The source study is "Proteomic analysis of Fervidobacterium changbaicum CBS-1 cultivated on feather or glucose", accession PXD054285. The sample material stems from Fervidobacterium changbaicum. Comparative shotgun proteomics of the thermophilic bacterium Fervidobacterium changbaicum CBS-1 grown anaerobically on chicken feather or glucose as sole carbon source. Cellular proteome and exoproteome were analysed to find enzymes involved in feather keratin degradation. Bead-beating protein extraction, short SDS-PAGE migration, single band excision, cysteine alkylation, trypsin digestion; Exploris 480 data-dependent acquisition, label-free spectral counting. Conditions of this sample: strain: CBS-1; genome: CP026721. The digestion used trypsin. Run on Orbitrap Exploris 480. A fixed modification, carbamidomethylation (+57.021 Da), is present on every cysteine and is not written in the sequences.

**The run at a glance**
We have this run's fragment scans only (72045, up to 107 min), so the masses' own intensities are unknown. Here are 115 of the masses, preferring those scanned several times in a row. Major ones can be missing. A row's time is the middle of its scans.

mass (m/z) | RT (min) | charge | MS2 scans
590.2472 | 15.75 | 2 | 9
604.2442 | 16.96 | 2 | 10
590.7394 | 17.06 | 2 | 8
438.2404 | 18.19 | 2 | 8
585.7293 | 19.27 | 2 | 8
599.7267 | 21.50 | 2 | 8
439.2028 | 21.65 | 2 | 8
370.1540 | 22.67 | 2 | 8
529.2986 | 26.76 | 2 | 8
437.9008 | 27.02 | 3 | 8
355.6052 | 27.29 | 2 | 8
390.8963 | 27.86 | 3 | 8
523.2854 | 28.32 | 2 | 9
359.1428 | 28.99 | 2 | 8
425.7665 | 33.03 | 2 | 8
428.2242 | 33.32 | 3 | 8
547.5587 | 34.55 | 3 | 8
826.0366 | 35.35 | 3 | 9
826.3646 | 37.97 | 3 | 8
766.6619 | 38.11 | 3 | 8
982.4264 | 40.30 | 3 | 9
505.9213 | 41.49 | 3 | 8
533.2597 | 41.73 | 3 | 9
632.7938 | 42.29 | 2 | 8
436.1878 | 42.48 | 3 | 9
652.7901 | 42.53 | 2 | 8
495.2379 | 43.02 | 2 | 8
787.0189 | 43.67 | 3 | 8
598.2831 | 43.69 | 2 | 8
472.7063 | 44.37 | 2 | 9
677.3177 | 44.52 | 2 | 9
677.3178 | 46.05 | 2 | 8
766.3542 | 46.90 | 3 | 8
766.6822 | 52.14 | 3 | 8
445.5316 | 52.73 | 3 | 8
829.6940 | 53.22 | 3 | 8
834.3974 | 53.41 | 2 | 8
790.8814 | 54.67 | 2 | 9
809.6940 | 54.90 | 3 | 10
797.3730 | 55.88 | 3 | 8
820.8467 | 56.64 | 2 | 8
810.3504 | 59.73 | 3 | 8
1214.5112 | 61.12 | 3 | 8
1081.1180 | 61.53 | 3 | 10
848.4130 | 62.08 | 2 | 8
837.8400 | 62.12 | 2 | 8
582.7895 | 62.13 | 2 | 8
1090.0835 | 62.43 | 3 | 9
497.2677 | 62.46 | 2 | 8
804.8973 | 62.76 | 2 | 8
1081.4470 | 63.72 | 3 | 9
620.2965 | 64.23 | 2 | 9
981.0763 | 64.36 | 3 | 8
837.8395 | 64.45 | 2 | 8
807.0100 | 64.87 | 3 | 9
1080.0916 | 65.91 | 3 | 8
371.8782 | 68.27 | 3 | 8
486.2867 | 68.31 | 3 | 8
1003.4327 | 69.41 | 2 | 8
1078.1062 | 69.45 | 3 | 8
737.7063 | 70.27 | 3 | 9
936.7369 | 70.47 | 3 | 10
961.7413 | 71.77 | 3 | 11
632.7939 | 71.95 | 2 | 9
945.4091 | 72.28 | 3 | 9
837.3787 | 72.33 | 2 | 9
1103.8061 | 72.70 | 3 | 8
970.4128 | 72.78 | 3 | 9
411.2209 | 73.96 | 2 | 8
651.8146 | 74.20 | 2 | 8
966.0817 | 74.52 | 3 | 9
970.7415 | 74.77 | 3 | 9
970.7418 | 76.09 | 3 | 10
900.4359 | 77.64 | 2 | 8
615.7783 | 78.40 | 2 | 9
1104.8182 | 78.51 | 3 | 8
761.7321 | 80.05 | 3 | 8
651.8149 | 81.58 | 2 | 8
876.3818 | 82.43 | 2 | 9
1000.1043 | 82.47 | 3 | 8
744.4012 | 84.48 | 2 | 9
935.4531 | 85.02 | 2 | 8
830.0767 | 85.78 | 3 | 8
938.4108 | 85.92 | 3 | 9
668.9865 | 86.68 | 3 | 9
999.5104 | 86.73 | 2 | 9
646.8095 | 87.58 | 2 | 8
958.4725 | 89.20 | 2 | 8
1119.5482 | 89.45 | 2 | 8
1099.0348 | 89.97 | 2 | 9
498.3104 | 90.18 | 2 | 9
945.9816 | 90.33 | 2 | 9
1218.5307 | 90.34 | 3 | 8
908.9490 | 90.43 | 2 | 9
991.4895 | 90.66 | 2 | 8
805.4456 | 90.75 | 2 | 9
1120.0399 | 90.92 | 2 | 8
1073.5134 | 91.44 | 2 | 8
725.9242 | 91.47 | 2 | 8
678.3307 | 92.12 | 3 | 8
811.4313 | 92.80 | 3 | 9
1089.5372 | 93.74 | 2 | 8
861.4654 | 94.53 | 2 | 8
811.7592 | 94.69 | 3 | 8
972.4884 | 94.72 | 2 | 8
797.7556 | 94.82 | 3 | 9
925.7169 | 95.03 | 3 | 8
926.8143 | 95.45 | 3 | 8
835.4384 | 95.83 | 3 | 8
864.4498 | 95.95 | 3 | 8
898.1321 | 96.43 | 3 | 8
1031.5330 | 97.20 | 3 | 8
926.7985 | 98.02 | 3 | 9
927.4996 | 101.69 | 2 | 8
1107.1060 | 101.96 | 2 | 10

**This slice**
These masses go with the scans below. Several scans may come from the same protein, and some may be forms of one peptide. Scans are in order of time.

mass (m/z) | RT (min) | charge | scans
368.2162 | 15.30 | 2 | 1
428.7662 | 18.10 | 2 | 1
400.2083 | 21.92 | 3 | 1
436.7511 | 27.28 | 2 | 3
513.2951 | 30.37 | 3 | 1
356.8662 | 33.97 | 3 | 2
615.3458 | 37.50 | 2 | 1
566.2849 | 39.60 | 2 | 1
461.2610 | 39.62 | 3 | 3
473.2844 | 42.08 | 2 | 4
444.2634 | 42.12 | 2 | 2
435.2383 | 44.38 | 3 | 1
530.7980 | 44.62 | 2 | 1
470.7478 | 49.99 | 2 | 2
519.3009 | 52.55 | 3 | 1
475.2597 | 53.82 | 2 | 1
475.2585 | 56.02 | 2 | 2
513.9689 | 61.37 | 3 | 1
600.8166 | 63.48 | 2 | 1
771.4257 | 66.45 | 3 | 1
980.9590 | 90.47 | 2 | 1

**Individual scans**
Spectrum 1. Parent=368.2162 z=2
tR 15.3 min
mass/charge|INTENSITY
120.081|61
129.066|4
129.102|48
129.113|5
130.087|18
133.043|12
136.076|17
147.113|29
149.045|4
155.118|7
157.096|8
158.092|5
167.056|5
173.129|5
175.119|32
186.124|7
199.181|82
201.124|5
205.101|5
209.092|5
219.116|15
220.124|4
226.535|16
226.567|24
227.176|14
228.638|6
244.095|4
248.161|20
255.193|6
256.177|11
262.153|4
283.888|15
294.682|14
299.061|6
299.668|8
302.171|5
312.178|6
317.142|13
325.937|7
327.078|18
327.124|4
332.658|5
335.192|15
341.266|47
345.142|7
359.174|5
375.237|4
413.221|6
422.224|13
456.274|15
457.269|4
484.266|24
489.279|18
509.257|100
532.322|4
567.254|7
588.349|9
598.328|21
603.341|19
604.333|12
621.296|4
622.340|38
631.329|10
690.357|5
Peak assignments:
509.257	y5
199.181	a2
129.102	y1-H2O
622.340	y6
147.113	y1
248.161	y2
130.087	y1-NH3
335.192	y3
227.176	b2
422.224	y4
604.333	y6-H2O
Candidate: LLSSSTK
Conf.: 99%
Other candidates: n/a

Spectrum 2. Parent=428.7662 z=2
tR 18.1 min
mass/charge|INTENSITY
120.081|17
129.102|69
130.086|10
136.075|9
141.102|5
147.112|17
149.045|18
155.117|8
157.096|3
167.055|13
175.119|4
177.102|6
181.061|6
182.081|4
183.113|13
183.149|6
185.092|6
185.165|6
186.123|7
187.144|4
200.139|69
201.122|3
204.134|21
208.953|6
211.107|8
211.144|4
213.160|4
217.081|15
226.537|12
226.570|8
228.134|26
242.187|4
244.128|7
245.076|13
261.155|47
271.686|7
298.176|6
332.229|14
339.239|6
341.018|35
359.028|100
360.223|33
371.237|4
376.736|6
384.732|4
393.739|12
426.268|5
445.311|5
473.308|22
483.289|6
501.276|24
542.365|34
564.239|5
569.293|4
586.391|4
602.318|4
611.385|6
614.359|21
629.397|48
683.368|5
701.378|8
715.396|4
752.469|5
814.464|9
Peak assignments:
200.139	a2
129.102	y1-H2O
629.397	y6
542.365	y5
228.134	b2
204.134	y2
147.112	y1
332.229	y3
130.086	y1-NH3
211.107	b2-NH3
186.123	y2-H2O
271.686	y5²⁺
339.239	int(PLK)
611.385	y6-H2O
298.176	int(LSP)
426.268	int(SPLK)
445.311	y4
Candidate: NLSPLKGK
Conf.: 99%
Other candidates: n/a
Likely co-fragmented peptide: VKKDETIIVGGK [z=3] - y3 261.155, y4 360.223, y5 473.308, y6 586.391, b6 701.378, b7 814.464

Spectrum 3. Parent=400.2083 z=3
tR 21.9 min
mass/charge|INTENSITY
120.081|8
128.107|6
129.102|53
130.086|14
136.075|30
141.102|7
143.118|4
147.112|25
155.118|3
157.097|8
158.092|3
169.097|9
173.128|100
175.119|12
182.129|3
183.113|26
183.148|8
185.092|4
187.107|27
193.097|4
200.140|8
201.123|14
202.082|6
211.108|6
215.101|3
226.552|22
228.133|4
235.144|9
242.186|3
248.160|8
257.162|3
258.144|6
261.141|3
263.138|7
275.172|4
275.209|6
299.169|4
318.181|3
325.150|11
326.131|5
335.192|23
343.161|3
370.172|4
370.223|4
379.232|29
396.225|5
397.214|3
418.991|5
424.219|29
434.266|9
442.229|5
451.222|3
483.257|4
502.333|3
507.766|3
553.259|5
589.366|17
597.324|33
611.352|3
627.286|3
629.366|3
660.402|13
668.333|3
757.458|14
Peak assignments:
129.102	y1-H2O
136.075	imm Y
147.112	y1
130.086	y1-NH3
157.097	a2
258.144	y2-NH3
553.259	y4
275.172	y2
185.092	b2
451.222	y7²⁺
257.162	y2-H2O
507.766	y8²⁺
Candidate: SPIGYKYDQK
Conf.: 90%
Other candidates: n/a

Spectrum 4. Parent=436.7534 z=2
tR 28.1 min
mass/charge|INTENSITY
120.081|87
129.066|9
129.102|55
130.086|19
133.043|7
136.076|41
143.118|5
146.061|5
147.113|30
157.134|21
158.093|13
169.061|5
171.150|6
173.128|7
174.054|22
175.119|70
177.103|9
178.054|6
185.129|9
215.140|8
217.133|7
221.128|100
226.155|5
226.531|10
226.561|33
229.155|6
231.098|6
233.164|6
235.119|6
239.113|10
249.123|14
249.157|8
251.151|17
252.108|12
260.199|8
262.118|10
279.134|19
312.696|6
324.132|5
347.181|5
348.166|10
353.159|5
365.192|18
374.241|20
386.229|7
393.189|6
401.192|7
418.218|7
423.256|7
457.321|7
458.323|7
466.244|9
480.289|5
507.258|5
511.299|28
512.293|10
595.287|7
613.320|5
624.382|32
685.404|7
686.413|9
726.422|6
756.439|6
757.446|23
Peak assignments:
221.128	a2
120.081	imm F
129.102	y1-H2O
624.382	y5
147.113	y1
511.299	y4
374.241	y3
130.086	y1-NH3
365.192	int(LHN)
249.123	b2
260.199	y2
386.229	y6²⁺
312.696	y5²⁺
Candidate: TFLHNLK
Conf.: 99%
Other candidates: n/a

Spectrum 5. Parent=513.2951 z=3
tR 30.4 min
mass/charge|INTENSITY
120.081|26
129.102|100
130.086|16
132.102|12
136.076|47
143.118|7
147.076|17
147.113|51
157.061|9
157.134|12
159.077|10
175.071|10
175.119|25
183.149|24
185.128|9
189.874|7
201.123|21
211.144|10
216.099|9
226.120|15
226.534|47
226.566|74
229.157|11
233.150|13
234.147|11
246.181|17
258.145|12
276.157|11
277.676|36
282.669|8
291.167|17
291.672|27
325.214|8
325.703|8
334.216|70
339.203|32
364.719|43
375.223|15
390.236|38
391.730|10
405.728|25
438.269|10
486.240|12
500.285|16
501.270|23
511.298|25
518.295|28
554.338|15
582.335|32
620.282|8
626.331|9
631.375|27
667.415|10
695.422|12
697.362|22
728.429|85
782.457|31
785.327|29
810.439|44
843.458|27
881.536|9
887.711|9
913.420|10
Peak assignments:
129.102	y1-H2O
728.429	y7
147.113	y1
810.439	b7
364.719	y7²⁺
390.236	y4
582.335	b5
339.203	b6-H2O²⁺
782.457	a7
518.295	y5
631.375	y6
291.672	b5²⁺
843.458	y8
405.728	b7²⁺
511.298	b4
183.149	int(PI-CO)
501.270	y5-NH3
291.167	y3
500.285	y5-H2O
130.086	y1-NH3
554.338	a5
157.134	int(AL-CO)
695.422	b6
234.147	y2
211.144	int(PI)
438.269	int(PIQV)
185.128	int(AL)
282.669	b5-H2O²⁺
Candidate: RKPEALDPIQVGSK
Conf.: 99%
Other candidates: n/a

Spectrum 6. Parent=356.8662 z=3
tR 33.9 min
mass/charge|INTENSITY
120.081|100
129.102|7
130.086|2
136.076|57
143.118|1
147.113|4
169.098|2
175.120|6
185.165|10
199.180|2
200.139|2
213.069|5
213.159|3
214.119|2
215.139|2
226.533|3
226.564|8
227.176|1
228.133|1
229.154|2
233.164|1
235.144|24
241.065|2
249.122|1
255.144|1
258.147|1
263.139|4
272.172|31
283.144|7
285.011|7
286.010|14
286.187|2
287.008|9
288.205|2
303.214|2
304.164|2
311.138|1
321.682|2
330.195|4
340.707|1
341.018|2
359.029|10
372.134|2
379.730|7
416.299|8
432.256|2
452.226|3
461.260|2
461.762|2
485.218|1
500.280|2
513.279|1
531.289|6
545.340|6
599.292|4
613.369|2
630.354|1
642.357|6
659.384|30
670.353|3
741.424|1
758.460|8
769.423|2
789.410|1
Peak assignments:
120.081	imm F
136.076	imm Y
659.384	y5
235.144	int(YV-CO)
416.299	y3
129.102	y1-H2O
283.144	a2
379.730	y6²⁺
545.340	y4
642.357	y5-NH3
147.113	y1
263.139	int(YV)
330.195	y5²⁺
321.682	y5-NH3²⁺
200.139	y3-NH3²⁺
130.086	y1-NH3
461.762	y7²⁺ iso1
461.260	y7²⁺
303.214	y2
286.187	y2-NH3
214.119	int(VN)
311.138	b2
513.279	int(NELR)
741.424	y6-NH3
Candidate: FYVNELRK
Conf.: 99%
Other candidates: n/a

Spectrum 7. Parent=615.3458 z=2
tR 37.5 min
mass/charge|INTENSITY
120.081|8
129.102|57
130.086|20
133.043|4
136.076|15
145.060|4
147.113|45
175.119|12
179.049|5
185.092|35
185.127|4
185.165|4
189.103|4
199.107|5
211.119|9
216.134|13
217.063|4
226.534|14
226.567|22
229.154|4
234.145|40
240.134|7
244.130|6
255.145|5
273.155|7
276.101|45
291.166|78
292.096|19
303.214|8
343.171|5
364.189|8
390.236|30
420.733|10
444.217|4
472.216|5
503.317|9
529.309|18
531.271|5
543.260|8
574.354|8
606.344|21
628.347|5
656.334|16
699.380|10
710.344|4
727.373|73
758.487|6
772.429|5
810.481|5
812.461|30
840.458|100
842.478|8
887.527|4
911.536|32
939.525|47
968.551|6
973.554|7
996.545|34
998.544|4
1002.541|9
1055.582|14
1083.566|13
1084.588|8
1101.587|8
Peak assignments:
840.458	b8
291.166	y3
727.373	b7
129.102	y1-H2O
939.525	b9
147.113	y1
234.145	y2
996.545	b10
911.536	a9
812.461	a8
390.236	y4
606.344	p-H2O²⁺
130.086	y1-NH3
656.334	b6
1055.582	a11
1083.566	b11
216.134	y2-H2O
699.380	a7
420.733	b8²⁺
503.317	y5
211.119	b2-NH3
1002.541	y10
574.354	y6
543.260	b5
364.189	b7²⁺
273.155	y3-H2O
244.130	int(VGS)
758.487	y8
968.551	a10
472.216	b4
343.171	b3
145.060	int(GS)
185.127	int(AL)
887.527	y9
710.344	b7-NH3
444.217	a4
Candidate: ARDEALALVGSK
Conf.: 99%
Other candidates: n/a

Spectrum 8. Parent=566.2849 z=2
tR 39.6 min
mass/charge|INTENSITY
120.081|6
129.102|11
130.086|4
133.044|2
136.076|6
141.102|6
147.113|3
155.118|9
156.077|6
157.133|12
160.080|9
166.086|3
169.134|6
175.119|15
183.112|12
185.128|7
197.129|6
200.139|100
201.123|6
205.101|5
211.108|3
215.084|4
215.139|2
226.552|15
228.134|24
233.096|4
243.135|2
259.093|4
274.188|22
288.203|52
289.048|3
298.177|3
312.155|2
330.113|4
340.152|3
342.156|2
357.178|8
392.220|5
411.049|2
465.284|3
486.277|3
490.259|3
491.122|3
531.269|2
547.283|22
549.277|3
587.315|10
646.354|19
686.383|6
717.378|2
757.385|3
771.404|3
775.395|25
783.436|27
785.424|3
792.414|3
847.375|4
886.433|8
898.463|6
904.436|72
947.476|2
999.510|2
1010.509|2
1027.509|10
Peak assignments:
200.139	a2
904.436	y8
288.203	y2
775.395	y7
228.134	b2
547.283	y5
646.354	y6
175.119	y1
886.433	y8-H2O
357.178	b3
259.093	int(EE)
490.259	y4
211.108	b2-NH3
340.152	b3-NH3
757.385	y7-H2O
243.135	int(IE)
999.510	y9-H2O
215.139	int(IE-CO)
Candidate: NIEEVGSDIR
Conf.: 99%
Other candidates: n/a

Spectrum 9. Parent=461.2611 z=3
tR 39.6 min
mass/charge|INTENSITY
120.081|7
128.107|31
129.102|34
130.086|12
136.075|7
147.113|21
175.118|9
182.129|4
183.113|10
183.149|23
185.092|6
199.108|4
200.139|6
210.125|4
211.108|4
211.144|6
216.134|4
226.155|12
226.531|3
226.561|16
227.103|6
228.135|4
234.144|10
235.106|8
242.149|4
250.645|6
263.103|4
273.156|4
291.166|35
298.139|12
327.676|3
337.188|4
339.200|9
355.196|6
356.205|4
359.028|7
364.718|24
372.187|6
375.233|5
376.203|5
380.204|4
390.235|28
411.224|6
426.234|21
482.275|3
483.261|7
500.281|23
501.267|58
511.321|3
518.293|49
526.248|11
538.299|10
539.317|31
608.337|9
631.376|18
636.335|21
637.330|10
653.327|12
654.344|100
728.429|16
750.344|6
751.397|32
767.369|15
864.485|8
Relative to scan 5, the neutral mass is about 156.10 Da lighter. Shared peaks include scan 5's y1, y2, y3, y4, y5, y6, y7 and y7²⁺. Shifted by that mass, divided by the ion's charge: scan 5's b4 to 355.196 (b3 here), b5 to 426.234 (b4 here), b6 to 539.317 (b5 here), b7 to 654.344 (b6 here), b7²⁺ to 327.676 (b6²⁺ here).
Peak assignments:
654.344	b6
501.267	y5-NH3
518.293	y5
291.166	y3
129.102	y1-H2O
751.397	b7
539.317	b5
390.235	y4
364.718	y7²⁺
183.149	int(PI-CO)
500.281	y5-H2O
147.113	y1
426.234	b4
636.335	b6-H2O
631.376	y6
728.429	y7
226.155	b2
130.086	y1-NH3
298.139	int(PEA)
526.248	int(PEALD)
234.144	y2
339.200	int(PIQ)
864.485	b8
200.139	int(QV-CO)
211.144	int(PI)
411.224	int(PEAL)
227.103	int(PE)
372.187	int(QVGS)
250.645	y5-H2O²⁺
355.196	b3
376.203	b7²⁺
356.205	y7-NH3²⁺
273.156	y3-H2O
337.188	b3-H2O
216.134	y2-H2O
199.108	int(PE-CO)
242.149	int(IQ)
228.135	int(QV)
511.321	a5
327.676	b6²⁺
Candidate: KPEALDPIQVGSK
Conf.: 99%
Other candidates: n/a

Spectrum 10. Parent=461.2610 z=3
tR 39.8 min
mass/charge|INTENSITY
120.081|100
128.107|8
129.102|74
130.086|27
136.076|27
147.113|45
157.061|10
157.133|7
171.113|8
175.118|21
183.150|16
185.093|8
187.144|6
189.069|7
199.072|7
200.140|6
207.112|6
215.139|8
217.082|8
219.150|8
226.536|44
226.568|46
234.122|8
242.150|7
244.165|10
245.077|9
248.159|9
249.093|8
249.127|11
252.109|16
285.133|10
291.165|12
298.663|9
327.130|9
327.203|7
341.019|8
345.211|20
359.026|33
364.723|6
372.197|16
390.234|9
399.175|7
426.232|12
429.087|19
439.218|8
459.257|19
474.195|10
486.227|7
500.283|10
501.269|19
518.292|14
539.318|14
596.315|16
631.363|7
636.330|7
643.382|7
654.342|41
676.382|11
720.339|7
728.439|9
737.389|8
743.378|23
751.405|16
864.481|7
The same precursor as scan 9 and at about the same time. Recurring here: that scan's b7, b8, y1, y3, y4, y5, y7 and y7²⁺.
Peak assignments:
129.102	y1-H2O
147.113	y1
654.342	b6
130.086	y1-NH3
501.269	y5-NH3
751.405	b7
518.292	y5
539.318	b5
291.165	y3
426.232	b4
500.283	y5-H2O
390.234	y4
728.439	y7
864.481	b8
636.330	b6-H2O
327.203	a3
364.723	y7²⁺
Candidate: KPEALDPIQVGSK
Conf.: 99%
Other candidates: n/a
Likely co-fragmented peptide: M(+15.99)ENFVFHNPTK [z=3] - y2 248.159, y3 345.211, y4 459.257, y5 596.315, y6 743.378

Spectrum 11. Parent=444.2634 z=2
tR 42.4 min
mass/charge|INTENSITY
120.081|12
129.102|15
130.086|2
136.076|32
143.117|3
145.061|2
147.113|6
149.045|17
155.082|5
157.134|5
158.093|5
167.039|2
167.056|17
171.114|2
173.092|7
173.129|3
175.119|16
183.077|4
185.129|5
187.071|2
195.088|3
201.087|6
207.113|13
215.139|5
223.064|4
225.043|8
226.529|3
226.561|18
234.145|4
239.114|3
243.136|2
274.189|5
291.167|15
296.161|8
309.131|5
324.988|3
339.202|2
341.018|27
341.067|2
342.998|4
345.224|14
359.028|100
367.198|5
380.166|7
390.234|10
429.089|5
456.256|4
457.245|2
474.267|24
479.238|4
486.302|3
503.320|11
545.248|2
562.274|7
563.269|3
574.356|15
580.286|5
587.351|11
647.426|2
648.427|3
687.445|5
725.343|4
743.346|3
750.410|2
Relative to scan 7, this peptide measures about 342.16 Da lighter. The peaks in common include scan 7's y1, y2, y3, y4, y5 and y6.
Peak assignments:
291.167	y3
574.356	y6
129.102	y1-H2O
503.320	y5
390.234	y4
296.161	b3-H2O
173.092	a2
147.113	y1
201.087	b2
687.445	y7
367.198	b4-H2O
234.145	y2
183.077	b2-H2O
130.086	y1-NH3
Candidate: EALALVGSK
Conf.: 99%
Other candidates: n/a

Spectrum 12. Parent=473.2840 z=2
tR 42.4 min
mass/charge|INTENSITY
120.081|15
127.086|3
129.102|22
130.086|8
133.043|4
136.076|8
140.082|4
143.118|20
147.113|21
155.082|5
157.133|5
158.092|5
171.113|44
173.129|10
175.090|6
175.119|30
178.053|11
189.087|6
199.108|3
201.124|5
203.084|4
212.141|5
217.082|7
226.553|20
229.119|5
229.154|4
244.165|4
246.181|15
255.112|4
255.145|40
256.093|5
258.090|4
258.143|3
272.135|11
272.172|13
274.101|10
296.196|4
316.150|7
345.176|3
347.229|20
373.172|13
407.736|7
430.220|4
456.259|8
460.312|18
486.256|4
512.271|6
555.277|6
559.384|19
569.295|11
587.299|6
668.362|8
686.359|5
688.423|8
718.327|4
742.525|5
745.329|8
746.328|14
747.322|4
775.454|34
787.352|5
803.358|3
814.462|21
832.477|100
Peak assignments:
832.477	y8
171.113	b2
775.454	y7
129.102	y1-H2O
147.113	y1
814.462	y8-H2O
143.118	a2
347.229	y3
559.384	y5
460.312	y4
246.181	y2
373.172	int(GSEV)
173.129	int(TV-CO)
274.101	int(GSE)
130.086	y1-NH3
688.423	y6
217.082	int(SE)
316.150	int(SEV)
407.736	y8-H2O²⁺
189.087	int(SE-CO)
256.093	int(GSE-H2O)
201.124	int(TV)
229.119	int(EV)
486.256	b5
229.154	y2-NH3
258.143	b3
Candidate: IGSEVLTVK
Conf.: 99%
Other candidates: n/a

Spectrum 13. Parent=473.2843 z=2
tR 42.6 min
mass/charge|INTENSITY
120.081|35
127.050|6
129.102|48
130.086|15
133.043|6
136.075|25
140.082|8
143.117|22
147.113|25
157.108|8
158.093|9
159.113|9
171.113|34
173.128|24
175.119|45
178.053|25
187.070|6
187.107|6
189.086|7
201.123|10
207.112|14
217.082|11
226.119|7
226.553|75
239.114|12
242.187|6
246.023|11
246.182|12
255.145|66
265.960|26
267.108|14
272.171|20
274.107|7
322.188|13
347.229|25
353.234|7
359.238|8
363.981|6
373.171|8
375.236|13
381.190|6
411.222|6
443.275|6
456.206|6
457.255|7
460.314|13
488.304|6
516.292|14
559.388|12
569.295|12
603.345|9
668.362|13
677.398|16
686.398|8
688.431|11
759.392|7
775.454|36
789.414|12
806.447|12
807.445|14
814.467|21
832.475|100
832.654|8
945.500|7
Same precursor as scan 12 and at about the same time. Shared peaks include that scan's y1, y2, y3, y4, y5, y6, y7 and y8.
Peak assignments:
832.475	y8
129.102	y1-H2O
775.454	y7
171.113	b2
347.229	y3
147.113	y1
143.117	a2
814.467	y8-H2O
130.086	y1-NH3
460.314	y4
246.182	y2
559.388	y5
688.431	y6
373.171	int(GSEV)
Candidate: IGSEVLTVK
Conf.: 99%
Other candidates: n/a

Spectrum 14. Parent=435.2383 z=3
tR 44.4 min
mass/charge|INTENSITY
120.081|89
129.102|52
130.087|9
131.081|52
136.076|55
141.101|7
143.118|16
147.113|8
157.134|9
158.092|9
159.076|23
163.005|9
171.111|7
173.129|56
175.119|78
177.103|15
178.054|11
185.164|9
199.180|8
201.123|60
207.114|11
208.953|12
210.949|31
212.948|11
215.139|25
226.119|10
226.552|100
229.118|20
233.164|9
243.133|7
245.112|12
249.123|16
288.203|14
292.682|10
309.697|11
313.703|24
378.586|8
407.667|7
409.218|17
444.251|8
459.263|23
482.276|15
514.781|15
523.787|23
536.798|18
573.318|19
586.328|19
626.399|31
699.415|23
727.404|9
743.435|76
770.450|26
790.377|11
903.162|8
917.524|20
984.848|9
Peak assignments:
120.081	imm F
131.081	a2
770.450	y7
523.787	y9²⁺
159.076	b2
459.263	y8²⁺
699.415	y6
917.524	y8
586.328	y5
573.318	y10²⁺
514.781	y9-H2O²⁺
245.112	y2
Candidate: SAVEFALGRKPE
Conf.: 99%
Other candidates: n/a

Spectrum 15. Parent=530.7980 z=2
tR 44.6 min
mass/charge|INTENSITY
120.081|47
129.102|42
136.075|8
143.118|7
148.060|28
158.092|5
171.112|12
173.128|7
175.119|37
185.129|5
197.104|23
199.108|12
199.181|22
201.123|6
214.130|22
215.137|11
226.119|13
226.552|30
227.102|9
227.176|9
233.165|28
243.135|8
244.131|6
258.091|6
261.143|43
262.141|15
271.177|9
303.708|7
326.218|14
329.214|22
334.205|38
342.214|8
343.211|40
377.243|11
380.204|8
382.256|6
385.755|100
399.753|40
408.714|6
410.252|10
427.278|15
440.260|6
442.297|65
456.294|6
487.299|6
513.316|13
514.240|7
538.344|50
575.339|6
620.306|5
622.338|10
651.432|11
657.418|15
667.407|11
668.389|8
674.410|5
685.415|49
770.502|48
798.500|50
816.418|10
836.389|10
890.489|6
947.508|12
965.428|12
Relative to scan 13, the neutral mass is about 115.03 Da heavier. The peaks in common include that scan's b2. Moved by the same mass: that scan's y1 to 262.141 (y2 here), y4 to 575.339 (y5 here), y5 to 674.410 (y6 here), y7 to 890.489 (y8 here), y8 to 947.508 (y9 here).
Peak assignments:
262.141	y2
171.112	b2
947.508	y9
143.118	a2
575.339	y5
890.489	y8
244.131	y2-H2O
674.410	y6
Candidate: IGSEVLTVKD
Conf.: 75%
Other candidates: another sequence or form, probability 25%

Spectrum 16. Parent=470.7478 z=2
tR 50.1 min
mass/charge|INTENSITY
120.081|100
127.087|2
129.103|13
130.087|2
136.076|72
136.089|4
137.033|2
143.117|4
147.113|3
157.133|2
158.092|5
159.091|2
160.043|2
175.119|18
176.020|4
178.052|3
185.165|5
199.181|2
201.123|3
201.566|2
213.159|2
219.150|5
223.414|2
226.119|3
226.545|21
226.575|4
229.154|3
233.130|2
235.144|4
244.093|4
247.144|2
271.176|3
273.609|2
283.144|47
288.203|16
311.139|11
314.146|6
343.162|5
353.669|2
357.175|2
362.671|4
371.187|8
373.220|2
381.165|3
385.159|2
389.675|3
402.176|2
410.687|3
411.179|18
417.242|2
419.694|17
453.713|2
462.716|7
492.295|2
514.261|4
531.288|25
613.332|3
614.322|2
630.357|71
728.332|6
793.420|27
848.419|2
Relative to scan 6, the neutral mass is about 128.10 Da lighter. Shared peaks include that scan's b2. Moved by the same mass: scan 6's y2 to 175.119 (y1 here), y3 to 288.203 (y2 here), y4 to 417.242 (y3 here), y5 to 531.288 (y4 here).
Peak assignments:
120.081	imm F
136.076	imm Y
630.357	y5
283.144	a2
793.420	y6
531.288	y4
175.119	y1
288.203	y2
311.139	b2
158.092	y1-NH3
343.162	int(VNE)
244.093	int(NE)
514.261	y4-NH3
271.176	y2-NH3
613.332	y5-NH3
417.242	y3
357.175	int(NEL)
Candidate: FYVNELR
Conf.: 99%
Other candidates: n/a

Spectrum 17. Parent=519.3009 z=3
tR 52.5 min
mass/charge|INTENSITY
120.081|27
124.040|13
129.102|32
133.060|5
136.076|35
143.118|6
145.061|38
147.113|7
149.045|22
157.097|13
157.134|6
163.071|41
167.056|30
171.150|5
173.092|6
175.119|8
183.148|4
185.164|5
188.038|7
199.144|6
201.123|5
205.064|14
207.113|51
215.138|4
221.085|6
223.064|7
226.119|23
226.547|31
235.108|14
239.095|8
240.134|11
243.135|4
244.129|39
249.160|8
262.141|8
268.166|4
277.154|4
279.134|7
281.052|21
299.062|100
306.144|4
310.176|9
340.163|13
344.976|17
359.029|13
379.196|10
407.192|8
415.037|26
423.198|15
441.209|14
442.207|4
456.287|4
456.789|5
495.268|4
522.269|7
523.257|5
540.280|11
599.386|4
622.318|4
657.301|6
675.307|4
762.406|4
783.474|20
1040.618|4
Peak assignments:
783.474	y7
205.064	b2
240.134	b3-CH4SO
175.119	y1
456.287	y8²⁺
1040.618	y9
599.386	y5
Candidate: GM(+15.99)VVIEKPSPLTLR
Conf.: 90%
Other candidates: n/a

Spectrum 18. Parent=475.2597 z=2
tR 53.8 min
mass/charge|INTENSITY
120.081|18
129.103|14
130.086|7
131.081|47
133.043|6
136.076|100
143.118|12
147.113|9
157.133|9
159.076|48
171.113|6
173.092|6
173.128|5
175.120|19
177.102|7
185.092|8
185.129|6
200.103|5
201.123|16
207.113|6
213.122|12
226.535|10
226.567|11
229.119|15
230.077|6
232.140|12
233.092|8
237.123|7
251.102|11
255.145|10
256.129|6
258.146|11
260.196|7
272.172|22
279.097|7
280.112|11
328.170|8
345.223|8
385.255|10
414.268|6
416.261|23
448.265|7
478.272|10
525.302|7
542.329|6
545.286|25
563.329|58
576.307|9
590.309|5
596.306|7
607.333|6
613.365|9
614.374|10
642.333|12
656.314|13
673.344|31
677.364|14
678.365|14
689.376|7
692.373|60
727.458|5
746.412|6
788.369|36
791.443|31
Relative to scan 14, the neutral mass is about 354.19 Da lighter. Shared peaks include scan 14's b2. Shifted by that mass: scan 14's y5 to 232.140 (y2 here), y6 to 345.223 (y3 here), y7 to 416.261 (y4 here), y8 to 563.329 (y5 here).
Peak assignments:
692.373	y6
563.329	y5
159.076	b2
131.081	a2
791.443	y7
416.261	y4
175.120	y1
120.081	imm F
232.140	y2
258.146	b3
345.223	y3
Candidate: SAVEFALGR
Conf.: 99%
Other candidates: n/a

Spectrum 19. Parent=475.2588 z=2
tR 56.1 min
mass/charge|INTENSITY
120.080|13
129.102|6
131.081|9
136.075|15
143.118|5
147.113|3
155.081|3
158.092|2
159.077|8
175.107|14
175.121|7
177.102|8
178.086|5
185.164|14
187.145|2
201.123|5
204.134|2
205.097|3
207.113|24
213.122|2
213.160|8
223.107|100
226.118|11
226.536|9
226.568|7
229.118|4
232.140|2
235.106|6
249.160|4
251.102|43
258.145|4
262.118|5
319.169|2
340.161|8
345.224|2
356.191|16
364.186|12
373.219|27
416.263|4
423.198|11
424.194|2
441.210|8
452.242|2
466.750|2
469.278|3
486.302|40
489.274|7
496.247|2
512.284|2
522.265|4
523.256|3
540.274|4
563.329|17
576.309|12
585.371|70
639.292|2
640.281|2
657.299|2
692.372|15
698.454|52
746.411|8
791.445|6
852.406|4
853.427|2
The same precursor as scan 18, but 2 min later. The peaks in common include scan 18's b3, y1, y2, y3, y4, y5, y6 and y7.
Peak assignments:
563.329	y5
692.372	y6
120.080	imm F
131.081	a2
159.077	b2
175.121	y1
791.445	y7
258.145	b3
416.263	y4
232.140	y2
158.092	y1-NH3
466.750	p-NH3²⁺
345.224	y3
Candidate: SAVEFALGR
Conf.: 90%
Other candidates: n/a

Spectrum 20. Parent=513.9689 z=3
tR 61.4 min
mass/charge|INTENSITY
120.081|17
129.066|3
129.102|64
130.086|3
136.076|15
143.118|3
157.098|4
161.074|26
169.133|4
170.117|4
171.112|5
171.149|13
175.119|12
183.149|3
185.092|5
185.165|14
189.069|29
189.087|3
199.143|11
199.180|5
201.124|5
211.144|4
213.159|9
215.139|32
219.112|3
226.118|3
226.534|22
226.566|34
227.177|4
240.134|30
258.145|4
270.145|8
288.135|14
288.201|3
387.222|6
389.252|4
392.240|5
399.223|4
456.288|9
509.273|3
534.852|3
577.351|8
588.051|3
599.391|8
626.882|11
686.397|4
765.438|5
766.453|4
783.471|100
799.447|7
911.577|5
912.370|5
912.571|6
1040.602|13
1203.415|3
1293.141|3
Against scan 17, the neutral mass is about 16.00 Da lighter. Recurring here: that scan's y1, y5, y7, y8²⁺ and y9. Moved by the same mass: that scan's b2 to 189.069.
Peak assignments:
783.471	y7
189.069	b2
161.074	a2
288.135	b3
1040.602	y9
175.119	y1
626.882	y11²⁺
456.288	y8²⁺
599.391	y5
577.351	y10²⁺
911.577	y8
392.240	y7²⁺
399.223	int(SPLT)
766.453	y7-NH3
389.252	y3
288.201	y2
Candidate: GMVVIEKPSPLTLR
Conf.: 99%
Other candidates: n/a

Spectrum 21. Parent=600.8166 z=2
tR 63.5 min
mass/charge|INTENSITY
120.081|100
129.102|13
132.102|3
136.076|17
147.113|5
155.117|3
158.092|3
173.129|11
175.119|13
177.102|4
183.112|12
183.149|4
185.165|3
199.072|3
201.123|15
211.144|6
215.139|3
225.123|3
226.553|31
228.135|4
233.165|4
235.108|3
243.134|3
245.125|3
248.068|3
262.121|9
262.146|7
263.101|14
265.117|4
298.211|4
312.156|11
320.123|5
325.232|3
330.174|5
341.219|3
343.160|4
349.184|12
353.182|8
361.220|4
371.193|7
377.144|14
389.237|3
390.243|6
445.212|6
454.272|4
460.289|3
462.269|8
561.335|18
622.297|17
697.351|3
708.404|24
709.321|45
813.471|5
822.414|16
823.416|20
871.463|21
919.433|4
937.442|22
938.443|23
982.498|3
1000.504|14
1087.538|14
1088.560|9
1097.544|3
Peak assignments:
120.081	imm F
708.404	y6
871.463	y7
561.335	y5
136.076	imm Y
822.414	b7-H2O
201.123	b2
1087.538	y9
1000.504	y8
175.119	y1
183.112	b2-H2O
173.129	a2
312.156	b3-H2O
361.220	y3
245.125	y2-NH3
460.289	y4
158.092	y1-NH3
982.498	y8-H2O
Candidate: LSEYFTVVSR
Conf.: 99%
Other candidates: n/a

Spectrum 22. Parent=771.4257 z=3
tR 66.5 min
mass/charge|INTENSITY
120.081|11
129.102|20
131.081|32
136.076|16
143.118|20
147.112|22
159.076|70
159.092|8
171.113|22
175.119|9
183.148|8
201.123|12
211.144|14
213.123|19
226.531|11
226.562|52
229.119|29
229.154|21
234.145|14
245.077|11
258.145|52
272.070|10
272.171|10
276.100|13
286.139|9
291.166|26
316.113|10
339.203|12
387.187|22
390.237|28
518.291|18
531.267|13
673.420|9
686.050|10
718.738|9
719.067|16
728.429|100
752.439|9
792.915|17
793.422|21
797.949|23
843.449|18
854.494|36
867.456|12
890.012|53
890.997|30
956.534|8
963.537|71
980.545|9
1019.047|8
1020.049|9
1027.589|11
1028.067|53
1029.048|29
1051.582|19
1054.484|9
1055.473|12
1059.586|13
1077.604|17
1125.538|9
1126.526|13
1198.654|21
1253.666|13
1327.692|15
Compared with scan 5, the neutral mass is about 774.39 Da heavier. The peaks in common include that scan's y1, y2, y3, y4, y5, y7 and y8. Moved by the same mass, divided by the ion's charge: that scan's b7²⁺ to 792.915 (b15²⁺ here).
Peak assignments:
728.429	y7
963.537	y18²⁺
159.076	b2
1028.067	y19²⁺
890.012	y17²⁺
258.145	b3
854.494	y16²⁺
131.081	a2
229.119	int(VE)
390.237	y4
291.166	y3
797.949	y15²⁺
171.113	int(AV)
387.187	b4
147.112	y1
793.422	b15²⁺ iso1
143.118	int(AV-CO)
129.102	y1-H2O
843.449	y8
518.291	y5
792.915	b15²⁺
1077.604	y20²⁺
719.067	y20³⁺ iso1
234.145	y2
211.144	int(PI)
1253.666	y12
1059.586	b10
339.203	int(PIQ)
201.123	int(VE-CO)
120.081	imm F
1027.589	y10
718.738	y20³⁺
956.534	y9
183.148	int(PI-CO)
1019.047	y19-H2O²⁺
Candidate: SAVEFALGRKPEALDPIQVGSK
Conf.: 99%
Other candidates: n/a

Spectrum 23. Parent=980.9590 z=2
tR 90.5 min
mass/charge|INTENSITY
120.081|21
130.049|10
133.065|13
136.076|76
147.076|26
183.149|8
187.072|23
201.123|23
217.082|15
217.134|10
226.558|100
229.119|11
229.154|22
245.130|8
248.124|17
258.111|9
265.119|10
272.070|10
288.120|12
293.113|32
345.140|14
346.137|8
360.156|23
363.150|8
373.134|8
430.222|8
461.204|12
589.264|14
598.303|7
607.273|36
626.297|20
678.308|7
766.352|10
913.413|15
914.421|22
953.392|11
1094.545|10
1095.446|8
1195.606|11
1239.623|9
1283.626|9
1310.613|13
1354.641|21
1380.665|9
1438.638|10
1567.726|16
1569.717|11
Peak assignments:
136.076	imm Y
607.273	y5
147.076	y1
201.123	a2
360.156	int(PFD)
1354.641	b12
120.081	imm F
626.297	b5
248.124	y2
345.140	y3-H2O
589.264	y5-H2O
461.204	int(PFDT)
229.119	b2
130.049	y1-NH3
363.150	y3
678.308	y6
Candidate: DLPYHPLSISCAPFDTQ
Conf.: 90%
Other candidates: n/a

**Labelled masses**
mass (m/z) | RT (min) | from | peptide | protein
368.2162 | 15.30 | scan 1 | LLSSSTK | hrcA
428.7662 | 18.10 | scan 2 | NLSPLKGK | TldD/PmbA family protein (A0ABX5QSS2)
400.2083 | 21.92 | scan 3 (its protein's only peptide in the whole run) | SPIGYKYDQK | rpmD (rests on one peptide)
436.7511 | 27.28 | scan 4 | TFLHNLK | TldD/PmbA family protein (A0ABX5QSS2)
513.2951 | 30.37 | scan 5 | RKPEALDPIQVGSK | TldD/PmbA family protein (A0ABX5QSS2)
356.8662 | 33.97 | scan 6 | FYVNELRK | hrcA
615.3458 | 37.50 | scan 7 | ARDEALALVGSK | TldD/PmbA family protein (A0ABX5QSS2)
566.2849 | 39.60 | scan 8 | NIEEVGSDIR | TldD/PmbA family protein (A0ABX5QSS2)
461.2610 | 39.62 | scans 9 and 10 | KPEALDPIQVGSK | TldD/PmbA family protein (A0ABX5QSS2)
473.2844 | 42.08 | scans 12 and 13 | IGSEVLTVK | TldD/PmbA family protein (A0ABX5QSS2)
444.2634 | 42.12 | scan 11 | EALALVGSK | TldD/PmbA family protein (A0ABX5QSS2)
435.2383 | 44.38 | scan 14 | SAVEFALGRKPE | TldD/PmbA family protein (A0ABX5QSS2)
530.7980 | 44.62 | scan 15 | IGSEVLTVKD (uncertain) | TldD/PmbA family protein (A0ABX5QSS2), if the peptide is right
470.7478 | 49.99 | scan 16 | FYVNELR | hrcA
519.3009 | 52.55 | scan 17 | GM(+15.99)VVIEKPSPLTLR | hrcA
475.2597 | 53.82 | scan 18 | SAVEFALGR | TldD/PmbA family protein (A0ABX5QSS2)
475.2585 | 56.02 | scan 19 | SAVEFALGR | TldD/PmbA family protein (A0ABX5QSS2)
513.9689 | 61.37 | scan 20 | GMVVIEKPSPLTLR | hrcA
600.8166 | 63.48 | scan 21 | LSEYFTVVSR | hrcA
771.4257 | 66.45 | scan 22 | SAVEFALGRKPEALDPIQVGSK | TldD/PmbA family protein (A0ABX5QSS2)
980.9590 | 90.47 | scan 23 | DLPYHPLSISCAPFDTQ | TldD/PmbA family protein (A0ABX5QSS2)

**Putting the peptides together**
- Scans 1, 6, 16, 17, 20 and 21: 5 peptides of Heat-inducible transcription repressor HrcA (hrcA, A0ABX5QSJ2). These scans cover residues 77-84, 117-137 and 338-347 of its 349 residues.
- Scans 2, 4, 5, 7, 8, 9, 10, 11, 12, 13, 14, 18, 19, 22 and 23: 12 peptides of TldD/PmbA family protein (CBS1_07070, A0ABX5QSS2). These scans cover residues 182-215, 250-257, 262-287, 304-310 and 405-414 of its 435 residues. Scan 15 may belong here too.